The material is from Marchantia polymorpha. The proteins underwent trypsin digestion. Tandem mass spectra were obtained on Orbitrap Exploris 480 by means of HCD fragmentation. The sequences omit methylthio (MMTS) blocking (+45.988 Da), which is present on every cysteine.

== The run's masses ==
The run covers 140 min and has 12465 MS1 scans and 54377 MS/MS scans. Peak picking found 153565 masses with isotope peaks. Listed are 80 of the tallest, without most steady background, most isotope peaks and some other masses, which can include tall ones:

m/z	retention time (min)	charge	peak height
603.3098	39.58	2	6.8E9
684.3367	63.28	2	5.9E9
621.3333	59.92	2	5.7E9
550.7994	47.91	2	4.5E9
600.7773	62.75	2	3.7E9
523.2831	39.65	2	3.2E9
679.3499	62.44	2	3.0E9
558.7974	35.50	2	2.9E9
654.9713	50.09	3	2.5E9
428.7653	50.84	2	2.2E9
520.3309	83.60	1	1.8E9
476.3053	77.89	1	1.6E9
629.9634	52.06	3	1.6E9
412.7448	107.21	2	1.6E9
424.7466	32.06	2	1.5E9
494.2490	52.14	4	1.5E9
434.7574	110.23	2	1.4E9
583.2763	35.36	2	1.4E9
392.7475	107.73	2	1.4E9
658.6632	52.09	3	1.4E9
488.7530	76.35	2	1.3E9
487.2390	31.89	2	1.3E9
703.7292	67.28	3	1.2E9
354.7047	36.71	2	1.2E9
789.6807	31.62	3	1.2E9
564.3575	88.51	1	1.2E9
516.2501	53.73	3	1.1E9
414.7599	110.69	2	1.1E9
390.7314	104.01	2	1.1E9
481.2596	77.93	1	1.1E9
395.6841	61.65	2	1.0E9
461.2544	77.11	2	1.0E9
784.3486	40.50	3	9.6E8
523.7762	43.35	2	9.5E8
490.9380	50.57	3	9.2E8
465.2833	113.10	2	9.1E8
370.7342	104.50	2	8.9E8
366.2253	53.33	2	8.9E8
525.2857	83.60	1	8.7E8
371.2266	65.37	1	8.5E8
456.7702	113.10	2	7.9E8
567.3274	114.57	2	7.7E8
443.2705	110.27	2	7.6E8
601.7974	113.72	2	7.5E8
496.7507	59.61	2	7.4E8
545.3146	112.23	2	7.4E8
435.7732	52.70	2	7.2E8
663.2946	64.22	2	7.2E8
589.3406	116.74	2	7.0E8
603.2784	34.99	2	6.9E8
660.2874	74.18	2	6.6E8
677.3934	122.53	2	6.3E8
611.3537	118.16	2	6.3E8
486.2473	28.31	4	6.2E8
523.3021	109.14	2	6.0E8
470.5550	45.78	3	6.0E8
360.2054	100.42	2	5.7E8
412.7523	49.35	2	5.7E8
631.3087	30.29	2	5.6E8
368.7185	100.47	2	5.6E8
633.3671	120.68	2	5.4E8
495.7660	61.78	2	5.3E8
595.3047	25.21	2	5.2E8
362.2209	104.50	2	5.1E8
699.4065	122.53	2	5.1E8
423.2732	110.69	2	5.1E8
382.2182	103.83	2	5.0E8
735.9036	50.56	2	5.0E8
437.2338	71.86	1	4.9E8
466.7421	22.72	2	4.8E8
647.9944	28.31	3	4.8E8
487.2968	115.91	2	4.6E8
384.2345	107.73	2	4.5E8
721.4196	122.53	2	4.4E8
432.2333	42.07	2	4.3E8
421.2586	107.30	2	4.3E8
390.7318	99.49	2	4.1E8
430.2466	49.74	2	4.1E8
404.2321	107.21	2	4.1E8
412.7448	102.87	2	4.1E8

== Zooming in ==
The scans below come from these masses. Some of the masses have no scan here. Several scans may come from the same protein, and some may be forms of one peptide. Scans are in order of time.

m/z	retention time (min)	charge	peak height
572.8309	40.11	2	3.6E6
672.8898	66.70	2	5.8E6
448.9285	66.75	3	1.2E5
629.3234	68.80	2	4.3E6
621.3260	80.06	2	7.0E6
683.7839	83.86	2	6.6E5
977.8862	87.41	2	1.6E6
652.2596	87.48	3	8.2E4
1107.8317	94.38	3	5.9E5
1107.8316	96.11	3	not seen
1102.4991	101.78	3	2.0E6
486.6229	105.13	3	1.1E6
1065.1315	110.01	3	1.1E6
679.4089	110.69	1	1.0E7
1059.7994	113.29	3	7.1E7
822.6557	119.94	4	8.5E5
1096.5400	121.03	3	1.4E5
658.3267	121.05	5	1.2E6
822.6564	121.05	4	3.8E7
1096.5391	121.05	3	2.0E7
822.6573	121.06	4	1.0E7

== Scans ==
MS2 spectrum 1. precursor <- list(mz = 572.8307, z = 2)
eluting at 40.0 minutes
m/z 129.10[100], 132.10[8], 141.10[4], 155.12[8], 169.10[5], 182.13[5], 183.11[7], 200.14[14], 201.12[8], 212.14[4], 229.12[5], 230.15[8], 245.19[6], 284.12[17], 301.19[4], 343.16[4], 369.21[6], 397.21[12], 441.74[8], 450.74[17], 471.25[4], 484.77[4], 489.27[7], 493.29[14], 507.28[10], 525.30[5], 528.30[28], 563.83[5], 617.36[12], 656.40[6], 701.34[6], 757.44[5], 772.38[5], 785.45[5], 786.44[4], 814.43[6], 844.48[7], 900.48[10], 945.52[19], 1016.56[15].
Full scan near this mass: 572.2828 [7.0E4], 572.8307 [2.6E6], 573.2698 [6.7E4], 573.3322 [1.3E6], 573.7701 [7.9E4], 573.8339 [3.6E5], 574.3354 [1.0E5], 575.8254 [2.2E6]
Candidate sequences: {"KATSTKPADLL": "very high, 99%"}
From: Eukaryotic translation initiation factor 5B (AXG93_4242s1090, A0A176VVP8)
Ion assignments: 132.10 (y1), 141.10 (internal PA-CO), 169.10 (internal PA), 182.13 (b2-H2O), 183.11 (b2-NH3), 200.14 (b2), 201.12 (internal DL-CO), 212.14 (internal TK-H2O), 229.12 (internal DL), 230.15 (internal TK), 245.19 (y2), 284.12 (internal PAD), 301.19 (b3), 397.21 (internal PADL), 441.74 (b9-H2O²⁺), 450.74 (b9²⁺), 471.25 (b5-H2O), 489.27 (b5), 507.28 (b10²⁺), 528.30 (y5), 563.83 (p-H2O²⁺), 617.36 (b6), 656.40 (y6), 757.44 (y7), 785.45 (b8), 844.48 (y8), 900.48 (b9), 945.52 (y9), 1016.56 (y10)

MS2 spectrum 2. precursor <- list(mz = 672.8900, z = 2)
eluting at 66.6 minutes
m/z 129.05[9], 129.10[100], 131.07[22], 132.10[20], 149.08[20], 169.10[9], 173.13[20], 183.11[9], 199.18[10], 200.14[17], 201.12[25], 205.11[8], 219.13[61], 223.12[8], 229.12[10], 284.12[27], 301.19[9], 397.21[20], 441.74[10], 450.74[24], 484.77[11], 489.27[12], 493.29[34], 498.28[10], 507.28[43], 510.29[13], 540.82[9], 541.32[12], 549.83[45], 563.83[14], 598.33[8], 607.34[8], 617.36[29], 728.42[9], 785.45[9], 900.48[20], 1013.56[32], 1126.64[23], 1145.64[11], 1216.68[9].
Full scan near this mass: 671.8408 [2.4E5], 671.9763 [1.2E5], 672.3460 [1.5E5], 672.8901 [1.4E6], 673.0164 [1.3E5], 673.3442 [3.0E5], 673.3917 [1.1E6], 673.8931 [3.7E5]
Relative to scan 1, the neutral mass is about 200.12 Da heavier. Shared peaks include scan 1's b3, b5, b6, b8, b9, b9²⁺, b10²⁺ and y1. Shifted by that mass: that scan's y5 to 728.42 (y7 here), y9 to 1145.64 (y11 here), y10 to 1216.68 (y12 here).
Candidate sequences: {"KATSTKPADLLSL": "very high, 99%"}
From: Eukaryotic translation initiation factor 5B (AXG93_4242s1090, A0A176VVP8)
Ion assignments: 132.10 (y1), 169.10 (internal PA), 183.11 (b2-NH3), 200.14 (b2), 201.12 (y2-H2O), 219.13 (y2), 229.12 (internal DL), 284.12 (internal PAD), 301.19 (b3), 397.21 (internal PADL), 441.74 (b9-H2O²⁺), 450.74 (b9²⁺), 489.27 (b5), 498.28 (b10-H2O²⁺), 507.28 (b10²⁺), 510.29 (internal PADLL), 563.83 (b11²⁺), 598.33 (b12-H2O²⁺), 607.34 (b12²⁺), 617.36 (b6), 728.42 (y7), 785.45 (b8), 900.48 (b9), 1013.56 (b10), 1126.64 (b11), 1145.64 (y11), 1216.68 (y12)

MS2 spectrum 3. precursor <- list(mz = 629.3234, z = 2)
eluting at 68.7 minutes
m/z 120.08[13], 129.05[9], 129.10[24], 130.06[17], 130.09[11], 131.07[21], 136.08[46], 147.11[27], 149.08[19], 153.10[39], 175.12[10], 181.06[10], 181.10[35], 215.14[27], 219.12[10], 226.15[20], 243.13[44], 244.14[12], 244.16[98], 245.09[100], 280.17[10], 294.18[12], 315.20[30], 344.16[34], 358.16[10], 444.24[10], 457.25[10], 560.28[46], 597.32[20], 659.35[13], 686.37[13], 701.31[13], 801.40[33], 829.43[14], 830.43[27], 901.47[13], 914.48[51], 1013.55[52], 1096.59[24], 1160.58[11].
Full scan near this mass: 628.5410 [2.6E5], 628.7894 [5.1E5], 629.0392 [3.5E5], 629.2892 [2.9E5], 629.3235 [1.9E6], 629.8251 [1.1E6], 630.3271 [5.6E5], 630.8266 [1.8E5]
Candidate sequences: {"PM[Oxidation]VIDELEAPK": "very high, 99%"}
From: Eukaryotic translation initiation factor 5B (AXG93_4242s1090, A0A176VVP8)
Ion assignments: 129.10 (y1-H2O), 130.09 (y1-NH3), 147.11 (y1), 181.10 (b2-CH4SO), 215.14 (internal EL-CO), 226.15 (y2-H2O), 243.13 (internal EL), 244.16 (y2), 245.09 (b2), 280.17 (b3-CH4SO), 315.20 (y3), 344.16 (b3), 358.16 (internal IDE), 444.24 (y4), 457.25 (b4), 597.32 (p-CH4SO²⁺), 686.37 (y6), 701.31 (b6), 801.40 (y7), 914.48 (y8), 1013.55 (y9), 1096.59 (y10-CH4SO), 1160.58 (y10)

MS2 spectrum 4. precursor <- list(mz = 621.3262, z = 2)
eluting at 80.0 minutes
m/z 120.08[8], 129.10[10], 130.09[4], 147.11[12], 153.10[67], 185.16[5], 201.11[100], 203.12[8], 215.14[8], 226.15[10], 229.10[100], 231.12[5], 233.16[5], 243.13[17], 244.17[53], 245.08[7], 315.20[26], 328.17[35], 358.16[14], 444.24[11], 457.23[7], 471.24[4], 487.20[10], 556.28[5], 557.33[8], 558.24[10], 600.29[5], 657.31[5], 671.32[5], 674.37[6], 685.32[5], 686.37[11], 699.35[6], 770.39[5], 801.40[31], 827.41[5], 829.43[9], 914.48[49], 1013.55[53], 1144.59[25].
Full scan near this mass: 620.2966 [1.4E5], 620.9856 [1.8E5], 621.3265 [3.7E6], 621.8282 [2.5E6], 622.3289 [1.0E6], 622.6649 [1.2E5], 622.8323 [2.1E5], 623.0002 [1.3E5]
Compared with scan 3, this peptide measures about 15.99 Da lighter. The peaks in common include that scan's y1, y2, y3, y4, y6, y7, y8 and y9. Shifted by that mass: that scan's b2 to 229.10, b3 to 328.17, b6 to 685.32, y10 to 1144.59.
Candidate sequences: {"PMVIDELEAPK": "very high, 99%"}
From: Eukaryotic translation initiation factor 5B (AXG93_4242s1090, A0A176VVP8)
Ion assignments: 129.10 (y1-H2O), 130.09 (y1-NH3), 147.11 (y1), 201.11 (a2), 203.12 (internal MV-CO), 215.14 (internal EL-CO), 226.15 (y2-H2O), 229.10 (b2), 231.12 (internal MV), 243.13 (internal EL), 244.17 (y2), 245.08 (internal DE), 315.20 (y3), 328.17 (b3), 358.16 (internal IDE), 444.24 (y4), 457.23 (internal VIDE), 471.24 (internal IDEL), 487.20 (internal DELE), 556.28 (b5), 557.33 (y5), 685.32 (b6), 686.37 (y6), 801.40 (y7), 914.48 (y8), 1013.55 (y9), 1144.59 (y10)

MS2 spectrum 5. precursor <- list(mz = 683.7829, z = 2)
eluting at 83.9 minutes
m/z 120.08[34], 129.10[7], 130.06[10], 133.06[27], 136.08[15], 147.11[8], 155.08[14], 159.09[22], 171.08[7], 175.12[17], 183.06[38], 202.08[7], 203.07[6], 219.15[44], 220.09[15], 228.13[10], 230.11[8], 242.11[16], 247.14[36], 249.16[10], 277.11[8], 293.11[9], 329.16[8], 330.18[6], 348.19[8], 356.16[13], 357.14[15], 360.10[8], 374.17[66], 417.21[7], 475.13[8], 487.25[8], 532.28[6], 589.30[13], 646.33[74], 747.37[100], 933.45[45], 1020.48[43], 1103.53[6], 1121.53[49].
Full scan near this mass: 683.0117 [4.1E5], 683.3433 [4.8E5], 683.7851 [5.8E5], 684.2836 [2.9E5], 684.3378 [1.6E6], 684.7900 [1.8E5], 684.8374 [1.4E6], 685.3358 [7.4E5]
Candidate sequences: {"LDDDEYELPGSN": "high, 90%"}
From: Eukaryotic translation initiation factor 5B (AXG93_4242s1090, A0A176VVP8)
Ion assignments: 133.06 (y1), 136.08 (Y immonium), 202.08 (y2-H2O), 203.07 (y2-NH3), 220.09 (y2), 242.11 (internal PGS), 277.11 (y3), 356.16 (y4-H2O), 357.14 (y4-NH3), 360.10 (internal DDE), 374.17 (y4), 475.13 (internal DDDE), 487.25 (y5)

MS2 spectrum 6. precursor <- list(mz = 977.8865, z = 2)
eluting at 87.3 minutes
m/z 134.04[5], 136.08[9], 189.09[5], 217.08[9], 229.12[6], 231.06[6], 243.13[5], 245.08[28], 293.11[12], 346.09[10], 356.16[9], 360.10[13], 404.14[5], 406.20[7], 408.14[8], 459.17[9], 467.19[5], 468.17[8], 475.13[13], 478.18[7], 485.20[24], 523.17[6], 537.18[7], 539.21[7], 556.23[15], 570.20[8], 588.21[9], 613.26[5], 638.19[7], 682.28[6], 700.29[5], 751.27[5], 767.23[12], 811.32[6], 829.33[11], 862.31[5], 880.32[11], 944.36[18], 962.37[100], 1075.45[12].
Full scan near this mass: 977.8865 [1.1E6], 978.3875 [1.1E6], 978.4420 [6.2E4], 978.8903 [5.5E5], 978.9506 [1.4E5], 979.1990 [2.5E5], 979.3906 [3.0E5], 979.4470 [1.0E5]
Candidate sequences: {"LDDDEYELPGSNEAGSED": "high, 90%"}
From: Eukaryotic translation initiation factor 5B (AXG93_4242s1090, A0A176VVP8)
Ion assignments: 134.04 (y1), 136.08 (Y immonium), 189.09 (internal SE-CO), 217.08 (internal SE), 229.12 (b2), 231.06 (internal DD), 243.13 (internal EL), 245.08 (y2-H2O), 293.11 (internal EY), 346.09 (internal DDD), 356.16 (internal PGSN), 360.10 (internal DDE), 406.20 (internal YEL), 408.14 (internal DEY), 459.17 (b4), 475.13 (internal DDDE), 478.18 (y5), 485.20 (internal PGSNE), 523.17 (internal DDEY), 537.18 (internal DEYE), 556.23 (internal PGSNEA), 570.20 (b5-H2O), 588.21 (b5), 751.27 (b6), 862.31 (b7-H2O), 880.32 (b7), 944.36 (y10-H2O), 962.37 (y10), 1075.45 (y11)

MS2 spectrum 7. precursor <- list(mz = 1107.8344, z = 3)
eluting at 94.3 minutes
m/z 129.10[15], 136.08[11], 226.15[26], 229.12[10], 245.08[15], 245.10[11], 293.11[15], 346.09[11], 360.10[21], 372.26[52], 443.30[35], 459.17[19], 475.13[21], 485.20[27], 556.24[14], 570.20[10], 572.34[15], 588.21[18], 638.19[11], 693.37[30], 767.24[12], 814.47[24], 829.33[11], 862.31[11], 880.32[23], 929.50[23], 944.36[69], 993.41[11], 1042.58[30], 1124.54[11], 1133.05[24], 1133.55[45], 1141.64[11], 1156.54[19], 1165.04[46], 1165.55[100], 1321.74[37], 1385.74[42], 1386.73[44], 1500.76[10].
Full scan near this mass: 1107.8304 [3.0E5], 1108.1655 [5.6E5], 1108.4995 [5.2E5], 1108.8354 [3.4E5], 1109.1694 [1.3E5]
Against scan 6, this peptide measures about 1366.72 Da heavier. The peaks in common include scan 6's b2, b4, b5 and b7. Shifted by that mass: that scan's y1 to 1500.76 (y13 here).
Candidate sequences: {"LDDDEYELPGSNEAGSEDPM[Oxidation]VIDELEAPKK": "high, 90%"}
From: Eukaryotic translation initiation factor 5B (AXG93_4242s1090, A0A176VVP8)
Ion assignments: 129.10 (y1-H2O), 136.08 (Y immonium), 226.15 (internal PK), 229.12 (b2), 245.08 (internal DE), 245.10 (internal PM[Oxidation]), 293.11 (internal EY), 346.09 (internal DDD), 360.10 (internal DDE), 372.26 (y3), 443.30 (y4), 459.17 (b4), 475.13 (internal DDDE), 485.20 (internal PGSNE), 556.24 (internal PGSNEA), 570.20 (b5-H2O), 572.34 (y5), 588.21 (b5), 693.37 (y12²⁺), 814.47 (y7), 862.31 (b7-H2O), 880.32 (b7), 929.50 (y8), 993.41 (b8), 1042.58 (y9), 1133.05 (y22-CH4SO²⁺), 1133.55 (y22-CH4SO²⁺ 13C), 1141.64 (y10), 1156.54 (y22-NH3²⁺), 1165.04 (y22²⁺), 1165.55 (y22²⁺ 13C), 1321.74 (y12-CH4SO), 1385.74 (y12), 1386.73 (y12 13C), 1500.76 (y13)

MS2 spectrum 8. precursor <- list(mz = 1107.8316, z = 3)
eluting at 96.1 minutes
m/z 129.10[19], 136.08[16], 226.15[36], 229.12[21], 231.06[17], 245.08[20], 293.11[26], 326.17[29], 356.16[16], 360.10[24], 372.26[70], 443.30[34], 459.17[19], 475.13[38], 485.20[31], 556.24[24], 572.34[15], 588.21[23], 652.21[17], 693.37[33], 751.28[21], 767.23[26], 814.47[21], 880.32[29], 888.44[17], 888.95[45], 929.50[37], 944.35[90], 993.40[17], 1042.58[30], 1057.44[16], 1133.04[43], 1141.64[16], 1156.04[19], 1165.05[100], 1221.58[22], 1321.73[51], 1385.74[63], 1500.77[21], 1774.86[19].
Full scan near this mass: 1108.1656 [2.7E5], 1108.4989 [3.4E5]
The same precursor as scan 7, but 2 min later. Shared peaks include that scan's y7, y8, y9, y10, y12, y12²⁺, y13 and y22²⁺.
Candidate sequences: {"LDDDEYELPGSNEAGSEDPM[Oxidation]VIDELEAPKK": "very high, 99%"}
From: Eukaryotic translation initiation factor 5B (AXG93_4242s1090, A0A176VVP8)
Ion assignments: 129.10 (y1-H2O), 136.08 (Y immonium), 226.15 (internal PK), 229.12 (b2), 231.06 (internal DD), 245.08 (internal DE), 293.11 (internal EY), 356.16 (internal PGSN), 360.10 (internal DDE), 372.26 (y3), 443.30 (y4), 459.17 (b4), 475.13 (internal DDDE), 485.20 (internal PGSNE), 556.24 (internal PGSNEA), 572.34 (y5), 588.21 (b5), 693.37 (y12²⁺), 751.28 (b6), 814.47 (y7), 880.32 (b7), 929.50 (y8), 993.40 (b8), 1042.58 (y9), 1133.04 (y22-CH4SO²⁺), 1141.64 (y10), 1156.04 (y22-H2O²⁺), 1165.05 (y22²⁺), 1221.58 (y23²⁺), 1321.73 (y12-CH4SO), 1385.74 (y12), 1500.77 (y13)

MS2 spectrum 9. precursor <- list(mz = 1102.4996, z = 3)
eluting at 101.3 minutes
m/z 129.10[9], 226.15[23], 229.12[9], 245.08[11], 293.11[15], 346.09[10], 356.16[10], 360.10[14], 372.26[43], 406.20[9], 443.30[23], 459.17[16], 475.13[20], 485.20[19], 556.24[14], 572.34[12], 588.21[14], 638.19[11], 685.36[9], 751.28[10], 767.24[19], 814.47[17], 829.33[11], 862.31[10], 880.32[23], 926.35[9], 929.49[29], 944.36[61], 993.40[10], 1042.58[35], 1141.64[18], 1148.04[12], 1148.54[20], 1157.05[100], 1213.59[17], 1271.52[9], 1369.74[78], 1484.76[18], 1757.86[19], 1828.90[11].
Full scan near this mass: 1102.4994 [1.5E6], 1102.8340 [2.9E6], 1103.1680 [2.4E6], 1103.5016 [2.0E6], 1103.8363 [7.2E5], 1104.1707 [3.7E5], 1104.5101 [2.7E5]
Compared with scan 8, the neutral mass is about 16.00 Da lighter. Recurring here: scan 8's b8, y3, y4, y5, y7, y8, y9 and y10. Moved by the same mass, divided by the ion's charge: that scan's y12 to 1369.74, y13 to 1484.76, y22²⁺ to 1157.05, y23²⁺ to 1213.59.
Candidate sequences: {"LDDDEYELPGSNEAGSEDPMVIDELEAPKK": "very high, 99%"}
From: Eukaryotic translation initiation factor 5B (AXG93_4242s1090, A0A176VVP8)
Ion assignments: 129.10 (y1-H2O), 226.15 (internal PK), 229.12 (b2), 245.08 (internal DE), 293.11 (internal EY), 346.09 (internal DDD), 356.16 (internal PGSN), 360.10 (internal DDE), 372.26 (y3), 406.20 (internal YEL), 443.30 (y4), 459.17 (b4), 475.13 (internal DDDE), 485.20 (internal PGSNE), 556.24 (internal PGSNEA), 572.34 (y5), 588.21 (b5), 751.28 (b6), 814.47 (y7), 862.31 (b7-H2O), 880.32 (b7), 929.49 (y8), 993.40 (b8), 1042.58 (y9), 1141.64 (y10), 1148.04 (y22-H2O²⁺), 1148.54 (y22-NH3²⁺), 1157.05 (y22²⁺), 1213.59 (y23²⁺), 1369.74 (y12), 1484.76 (y13), 1757.86 (y16), 1828.90 (y17)

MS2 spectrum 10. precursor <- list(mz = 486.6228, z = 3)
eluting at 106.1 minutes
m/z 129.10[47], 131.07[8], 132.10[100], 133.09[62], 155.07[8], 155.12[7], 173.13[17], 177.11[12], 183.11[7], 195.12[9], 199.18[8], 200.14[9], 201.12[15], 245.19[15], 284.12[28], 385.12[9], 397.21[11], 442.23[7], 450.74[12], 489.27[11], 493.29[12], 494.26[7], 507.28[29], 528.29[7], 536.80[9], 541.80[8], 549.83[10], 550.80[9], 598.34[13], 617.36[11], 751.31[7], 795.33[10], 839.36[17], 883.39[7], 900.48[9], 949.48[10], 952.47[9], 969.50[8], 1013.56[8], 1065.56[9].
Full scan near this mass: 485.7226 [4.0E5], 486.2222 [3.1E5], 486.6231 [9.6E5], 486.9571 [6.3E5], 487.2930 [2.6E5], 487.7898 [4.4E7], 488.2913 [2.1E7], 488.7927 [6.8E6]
Against scan 2, this peptide measures about 113.08 Da heavier. Shared peaks include scan 2's b2, b5, b6, b9, b9²⁺, b10, b10²⁺ and y1.
Candidate sequences: {"KATSTKPADLLSLL": "very high, 99%"}
From: Eukaryotic translation initiation factor 5B (AXG93_4242s1090, A0A176VVP8)
Ion assignments: 132.10 (y1), 183.11 (b2-NH3), 200.14 (b2), 245.19 (y2), 284.12 (internal PAD), 397.21 (internal PADL), 442.23 (b9-NH3²⁺), 450.74 (b9²⁺), 489.27 (b5), 507.28 (b10²⁺), 598.34 (b12-H2O²⁺), 617.36 (b6), 900.48 (b9), 1013.56 (b10)

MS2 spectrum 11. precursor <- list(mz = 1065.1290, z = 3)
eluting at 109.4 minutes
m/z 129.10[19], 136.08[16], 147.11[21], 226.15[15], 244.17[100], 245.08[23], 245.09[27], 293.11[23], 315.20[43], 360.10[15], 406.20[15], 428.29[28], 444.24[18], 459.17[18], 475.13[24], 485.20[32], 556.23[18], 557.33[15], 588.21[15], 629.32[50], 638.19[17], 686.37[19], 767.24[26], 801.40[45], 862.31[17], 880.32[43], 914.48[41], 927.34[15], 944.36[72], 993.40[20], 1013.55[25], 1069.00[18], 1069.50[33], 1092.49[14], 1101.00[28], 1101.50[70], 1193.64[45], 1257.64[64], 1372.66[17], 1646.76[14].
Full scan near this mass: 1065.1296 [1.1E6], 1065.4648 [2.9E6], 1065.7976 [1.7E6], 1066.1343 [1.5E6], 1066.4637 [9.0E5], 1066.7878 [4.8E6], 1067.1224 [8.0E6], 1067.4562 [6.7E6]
Relative to scan 8, the neutral mass is about 128.11 Da lighter. The peaks in common include scan 8's b4, b5, b7 and b8. Moved by the same mass: that scan's y5 to 444.24 (y4 here), y7 to 686.37 (y6 here), y8 to 801.40 (y7 here), y9 to 914.48 (y8 here), y10 to 1013.55 (y9 here).
Candidate sequences: {"LDDDEYELPGSNEAGSEDPM[Oxidation]VIDELEAPK": "very high, 99%"}
From: Eukaryotic translation initiation factor 5B (AXG93_4242s1090, A0A176VVP8)
Ion assignments: 129.10 (y1-H2O), 136.08 (Y immonium), 147.11 (y1), 226.15 (y2-H2O), 244.17 (y2), 245.08 (internal DE), 245.09 (internal PM[Oxidation]), 293.11 (internal EY), 315.20 (y3), 360.10 (internal DDE), 406.20 (internal YEL), 444.24 (y4), 459.17 (b4), 475.13 (internal DDDE), 485.20 (internal PGSNE), 556.23 (internal PGSNEA), 557.33 (y5), 588.21 (b5), 629.32 (y11²⁺), 686.37 (y6), 801.40 (y7), 862.31 (b7-H2O), 880.32 (b7), 914.48 (y8), 993.40 (b8), 1013.55 (y9), 1069.00 (y21-CH4SO²⁺), 1069.50 (y21-CH4SO²⁺ 13C), 1092.49 (y21-NH3²⁺), 1101.00 (y21²⁺), 1101.50 (y21²⁺ 13C), 1193.64 (y11-CH4SO), 1257.64 (y11), 1372.66 (y12)

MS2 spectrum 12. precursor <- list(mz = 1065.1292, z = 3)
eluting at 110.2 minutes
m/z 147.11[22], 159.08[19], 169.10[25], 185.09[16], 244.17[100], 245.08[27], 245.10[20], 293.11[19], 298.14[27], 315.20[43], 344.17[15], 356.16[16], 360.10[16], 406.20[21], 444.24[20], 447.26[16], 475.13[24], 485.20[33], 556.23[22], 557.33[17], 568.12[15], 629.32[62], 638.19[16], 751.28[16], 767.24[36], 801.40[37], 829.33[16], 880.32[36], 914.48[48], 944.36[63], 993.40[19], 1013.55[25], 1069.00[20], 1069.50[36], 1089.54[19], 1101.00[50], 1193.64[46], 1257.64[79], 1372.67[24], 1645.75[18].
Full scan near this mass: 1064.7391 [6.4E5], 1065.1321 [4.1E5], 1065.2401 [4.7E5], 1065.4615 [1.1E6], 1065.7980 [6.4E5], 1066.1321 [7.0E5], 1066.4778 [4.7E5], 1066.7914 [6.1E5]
Same precursor as scan 11. Recurring here: that scan's y5, y7, y8, y9, y11, y11²⁺, y12 and y21²⁺.
Candidate sequences: {"LDDDEYELPGSNEAGSEDPM[Oxidation]VIDELEAPK": "very high, 99%"}
From: Eukaryotic translation initiation factor 5B (AXG93_4242s1090, A0A176VVP8)
Ion assignments: 147.11 (y1), 169.10 (internal AP), 244.17 (y2), 245.08 (internal DE), 245.10 (internal PM[Oxidation]), 293.11 (internal EY), 298.14 (internal EAP), 315.20 (y3), 344.17 (internal PM[Oxidation]V), 356.16 (internal PGSN), 360.10 (internal DDE), 406.20 (internal YEL), 444.24 (y4), 475.13 (internal DDDE), 485.20 (internal PGSNE), 556.23 (internal PGSNEA), 557.33 (y5), 629.32 (y11²⁺), 751.28 (b6), 801.40 (y7), 880.32 (b7), 914.48 (y8), 993.40 (b8), 1013.55 (y9), 1069.00 (y21-CH4SO²⁺), 1069.50 (y21-CH4SO²⁺ 13C), 1101.00 (y21²⁺), 1193.64 (y11-CH4SO), 1257.64 (y11), 1372.67 (y12), 1645.75 (y15)

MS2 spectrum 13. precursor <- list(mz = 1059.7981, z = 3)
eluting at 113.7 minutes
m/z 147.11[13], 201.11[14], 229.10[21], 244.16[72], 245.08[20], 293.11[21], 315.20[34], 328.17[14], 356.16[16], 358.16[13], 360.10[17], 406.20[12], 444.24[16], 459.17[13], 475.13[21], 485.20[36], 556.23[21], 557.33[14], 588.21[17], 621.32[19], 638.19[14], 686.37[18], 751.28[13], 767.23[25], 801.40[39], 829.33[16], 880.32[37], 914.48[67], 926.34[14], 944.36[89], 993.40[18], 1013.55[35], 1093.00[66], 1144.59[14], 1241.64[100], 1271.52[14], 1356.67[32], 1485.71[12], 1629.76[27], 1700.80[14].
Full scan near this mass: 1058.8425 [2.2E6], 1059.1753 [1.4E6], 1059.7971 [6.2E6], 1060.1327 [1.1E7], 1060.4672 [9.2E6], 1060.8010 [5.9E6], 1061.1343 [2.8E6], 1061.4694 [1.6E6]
Relative to scan 11, the neutral mass is about 15.99 Da lighter. Recurring here: that scan's y2, y3, y4, y5, y6, y7, y8 and y9. Moved by the same mass, divided by the ion's charge: scan 11's y11 to 1241.64, y11²⁺ to 621.32, y12 to 1356.67, y21²⁺ to 1093.00.
Candidate sequences: {"LDDDEYELPGSNEAGSEDPMVIDELEAPK": "very high, 99%"}
From: Eukaryotic translation initiation factor 5B (AXG93_4242s1090, A0A176VVP8)
Ion assignments: 147.11 (y1), 201.11 (internal PM-CO), 229.10 (internal PM), 244.16 (y2), 245.08 (internal DE), 293.11 (internal EY), 315.20 (y3), 328.17 (internal PMV), 356.16 (internal PGSN), 358.16 (internal IDE), 360.10 (internal DDE), 406.20 (internal YEL), 444.24 (y4), 459.17 (b4), 475.13 (internal DDDE), 485.20 (internal PGSNE), 556.23 (internal PGSNEA), 557.33 (y5), 588.21 (b5), 621.32 (y11²⁺), 686.37 (y6), 751.28 (b6), 801.40 (y7), 880.32 (b7), 914.48 (y8), 993.40 (b8), 1013.55 (y9), 1093.00 (y21²⁺), 1144.59 (y10), 1241.64 (y11), 1356.67 (y12), 1485.71 (y13), 1629.76 (y15), 1700.80 (y16)

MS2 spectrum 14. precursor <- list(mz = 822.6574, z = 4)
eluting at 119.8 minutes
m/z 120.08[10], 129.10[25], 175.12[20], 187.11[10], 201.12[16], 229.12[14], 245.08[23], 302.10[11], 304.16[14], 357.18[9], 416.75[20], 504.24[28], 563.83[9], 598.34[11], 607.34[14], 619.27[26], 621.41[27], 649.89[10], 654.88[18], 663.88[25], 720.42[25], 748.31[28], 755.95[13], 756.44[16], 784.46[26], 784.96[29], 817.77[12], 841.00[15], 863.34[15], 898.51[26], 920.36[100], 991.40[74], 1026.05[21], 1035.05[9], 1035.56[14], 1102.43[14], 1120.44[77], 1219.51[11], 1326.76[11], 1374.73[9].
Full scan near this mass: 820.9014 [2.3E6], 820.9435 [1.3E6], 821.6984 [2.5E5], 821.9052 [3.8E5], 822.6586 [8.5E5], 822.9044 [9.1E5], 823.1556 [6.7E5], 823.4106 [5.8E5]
Candidate sequences: {"KATSTKPADLLSLLAGLDEGSVEAGDEDAEER": "very high, 99%"}
From: Eukaryotic translation initiation factor 5B (AXG93_4242s1090, A0A176VVP8)
Ion assignments: 175.12 (y1), 187.11 (internal SV), 201.12 (internal LS), 229.12 (internal DL), 245.08 (internal DE), 302.10 (internal DEG), 304.16 (y2), 357.18 (internal AGLD), 504.24 (y4), 563.83 (b11²⁺), 598.34 (b12-H2O²⁺), 607.34 (b12²⁺), 619.27 (y5), 654.88 (b13-H2O²⁺), 663.88 (b13²⁺), 720.42 (b14²⁺), 748.31 (y6), 755.95 (b15²⁺), 756.44 (b15²⁺ 13C), 784.46 (b16²⁺), 784.96 (b16²⁺ 13C), 841.00 (b17²⁺), 863.34 (y7), 898.51 (b18²⁺), 920.36 (y8), 991.40 (y9), 1026.05 (b21-H2O²⁺), 1035.05 (b21²⁺), 1035.56 (b21²⁺ 13C), 1102.43 (y10-H2O), 1120.44 (y10), 1219.51 (y11), 1326.76 (b13)

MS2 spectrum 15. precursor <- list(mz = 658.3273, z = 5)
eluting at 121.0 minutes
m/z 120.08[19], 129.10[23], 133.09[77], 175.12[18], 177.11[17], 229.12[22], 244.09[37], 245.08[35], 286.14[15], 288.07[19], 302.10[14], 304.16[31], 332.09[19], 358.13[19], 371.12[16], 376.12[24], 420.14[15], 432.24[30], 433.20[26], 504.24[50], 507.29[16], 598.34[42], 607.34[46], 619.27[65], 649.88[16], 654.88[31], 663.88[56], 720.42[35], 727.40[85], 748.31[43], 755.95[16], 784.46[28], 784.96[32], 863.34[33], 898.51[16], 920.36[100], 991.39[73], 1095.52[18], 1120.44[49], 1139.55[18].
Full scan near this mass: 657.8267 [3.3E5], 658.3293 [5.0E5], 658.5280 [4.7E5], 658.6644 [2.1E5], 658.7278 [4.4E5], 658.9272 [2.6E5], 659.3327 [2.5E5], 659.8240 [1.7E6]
The same neutral mass as scan 14, at another charge. Recurring here: that scan's y2, y4, y5, y6, y7, y8, y9 and y10.
Candidate sequences: {"KATSTKPADLLSLLAGLDEGSVEAGDEDAEER": "very high, 99%"}
From: Eukaryotic translation initiation factor 5B (AXG93_4242s1090, A0A176VVP8)
Ion assignments: 175.12 (y1), 229.12 (internal DL), 244.09 (internal AGD), 245.08 (internal DE), 286.14 (internal GLD), 302.10 (internal DEG), 304.16 (y2), 433.20 (y3), 504.24 (y4), 507.29 (b10²⁺), 598.34 (b12-H2O²⁺), 607.34 (b12²⁺), 619.27 (y5), 654.88 (b13-H2O²⁺), 663.88 (b13²⁺), 720.42 (b14²⁺), 748.31 (y6), 755.95 (b15²⁺), 784.46 (b16²⁺), 784.96 (b16²⁺ 13C), 863.34 (y7), 898.51 (b18²⁺), 920.36 (y8), 991.39 (y9), 1120.44 (y10)

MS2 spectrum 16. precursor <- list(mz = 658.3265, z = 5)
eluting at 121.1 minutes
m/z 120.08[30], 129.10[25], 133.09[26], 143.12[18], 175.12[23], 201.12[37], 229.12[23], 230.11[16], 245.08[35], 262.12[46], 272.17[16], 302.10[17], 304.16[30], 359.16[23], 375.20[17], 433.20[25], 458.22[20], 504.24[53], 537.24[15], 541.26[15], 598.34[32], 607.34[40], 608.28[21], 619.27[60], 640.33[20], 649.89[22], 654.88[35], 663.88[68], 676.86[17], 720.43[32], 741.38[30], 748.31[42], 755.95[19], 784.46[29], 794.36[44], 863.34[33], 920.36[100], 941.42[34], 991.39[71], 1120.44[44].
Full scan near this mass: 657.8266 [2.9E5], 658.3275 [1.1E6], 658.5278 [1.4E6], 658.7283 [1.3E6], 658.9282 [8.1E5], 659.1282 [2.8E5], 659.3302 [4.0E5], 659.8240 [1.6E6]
Same precursor as scan 15 and at about the same time. Shared peaks include that scan's y3, y4, y5, y6, y7, y8, y9 and y10.
Candidate sequences: {"KATSTKPADLLSLLAGLDEGSVEAGDEDAEER": "high, 90%"}
From: Eukaryotic translation initiation factor 5B (AXG93_4242s1090, A0A176VVP8)
Ion assignments: 175.12 (y1), 201.12 (internal LS), 229.12 (internal DL), 245.08 (internal DE), 302.10 (internal DEG), 304.16 (y2), 433.20 (y3), 504.24 (y4), 598.34 (b12-H2O²⁺), 607.34 (b12²⁺), 619.27 (y5), 654.88 (b13-H2O²⁺), 663.88 (b13²⁺), 720.43 (b14²⁺), 748.31 (y6), 755.95 (b15²⁺), 784.46 (b16²⁺), 863.34 (y7), 920.36 (y8), 991.39 (y9), 1120.44 (y10)

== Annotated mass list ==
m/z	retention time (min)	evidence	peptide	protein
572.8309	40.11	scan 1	KATSTKPADLL	Eukaryotic translation initiation factor 5B (A0A176VVP8)
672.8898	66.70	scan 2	KATSTKPADLLSL	Eukaryotic translation initiation factor 5B (A0A176VVP8)
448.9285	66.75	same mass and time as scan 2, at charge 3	KATSTKPADLLSL	Eukaryotic translation initiation factor 5B (A0A176VVP8)
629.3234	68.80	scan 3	PM[Oxidation]VIDELEAPK	Eukaryotic translation initiation factor 5B (A0A176VVP8)
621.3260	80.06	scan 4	PMVIDELEAPK	Eukaryotic translation initiation factor 5B (A0A176VVP8)
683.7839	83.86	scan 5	LDDDEYELPGSN	Eukaryotic translation initiation factor 5B (A0A176VVP8)
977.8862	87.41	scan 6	LDDDEYELPGSNEAGSED	Eukaryotic translation initiation factor 5B (A0A176VVP8)
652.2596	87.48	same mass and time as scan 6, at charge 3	LDDDEYELPGSNEAGSED	Eukaryotic translation initiation factor 5B (A0A176VVP8)
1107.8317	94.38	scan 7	LDDDEYELPGSNEAGSEDPM[Oxidation]VIDELEAPKK	Eukaryotic translation initiation factor 5B (A0A176VVP8)
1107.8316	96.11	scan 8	LDDDEYELPGSNEAGSEDPM[Oxidation]VIDELEAPKK	Eukaryotic translation initiation factor 5B (A0A176VVP8)
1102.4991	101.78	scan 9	LDDDEYELPGSNEAGSEDPMVIDELEAPKK	Eukaryotic translation initiation factor 5B (A0A176VVP8)
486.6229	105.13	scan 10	KATSTKPADLLSLL	Eukaryotic translation initiation factor 5B (A0A176VVP8)
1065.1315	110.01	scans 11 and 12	LDDDEYELPGSNEAGSEDPM[Oxidation]VIDELEAPK	Eukaryotic translation initiation factor 5B (A0A176VVP8)
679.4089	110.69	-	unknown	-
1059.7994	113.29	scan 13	LDDDEYELPGSNEAGSEDPMVIDELEAPK	Eukaryotic translation initiation factor 5B (A0A176VVP8)
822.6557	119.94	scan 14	KATSTKPADLLSLLAGLDEGSVEAGDEDAEER	Eukaryotic translation initiation factor 5B (A0A176VVP8)
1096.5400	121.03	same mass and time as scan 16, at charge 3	KATSTKPADLLSLLAGLDEGSVEAGDEDAEER	Eukaryotic translation initiation factor 5B (A0A176VVP8)
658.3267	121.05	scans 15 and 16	KATSTKPADLLSLLAGLDEGSVEAGDEDAEER	Eukaryotic translation initiation factor 5B (A0A176VVP8)
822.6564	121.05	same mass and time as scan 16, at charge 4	KATSTKPADLLSLLAGLDEGSVEAGDEDAEER	Eukaryotic translation initiation factor 5B (A0A176VVP8)
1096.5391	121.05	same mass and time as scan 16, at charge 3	KATSTKPADLLSLLAGLDEGSVEAGDEDAEER	Eukaryotic translation initiation factor 5B (A0A176VVP8)
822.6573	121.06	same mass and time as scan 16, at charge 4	KATSTKPADLLSLLAGLDEGSVEAGDEDAEER	Eukaryotic translation initiation factor 5B (A0A176VVP8)

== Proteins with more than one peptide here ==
- Scans 1, 2, 3, 4, 5, 6, 7, 8, 9, 10, 11, 12, 13, 14, 15 and 16: 9 peptides of Eukaryotic translation initiation factor 5B (AXG93_4242s1090, A0A176VVP8). These scans cover residues 298-327 and 335-366 of its 1601 residues.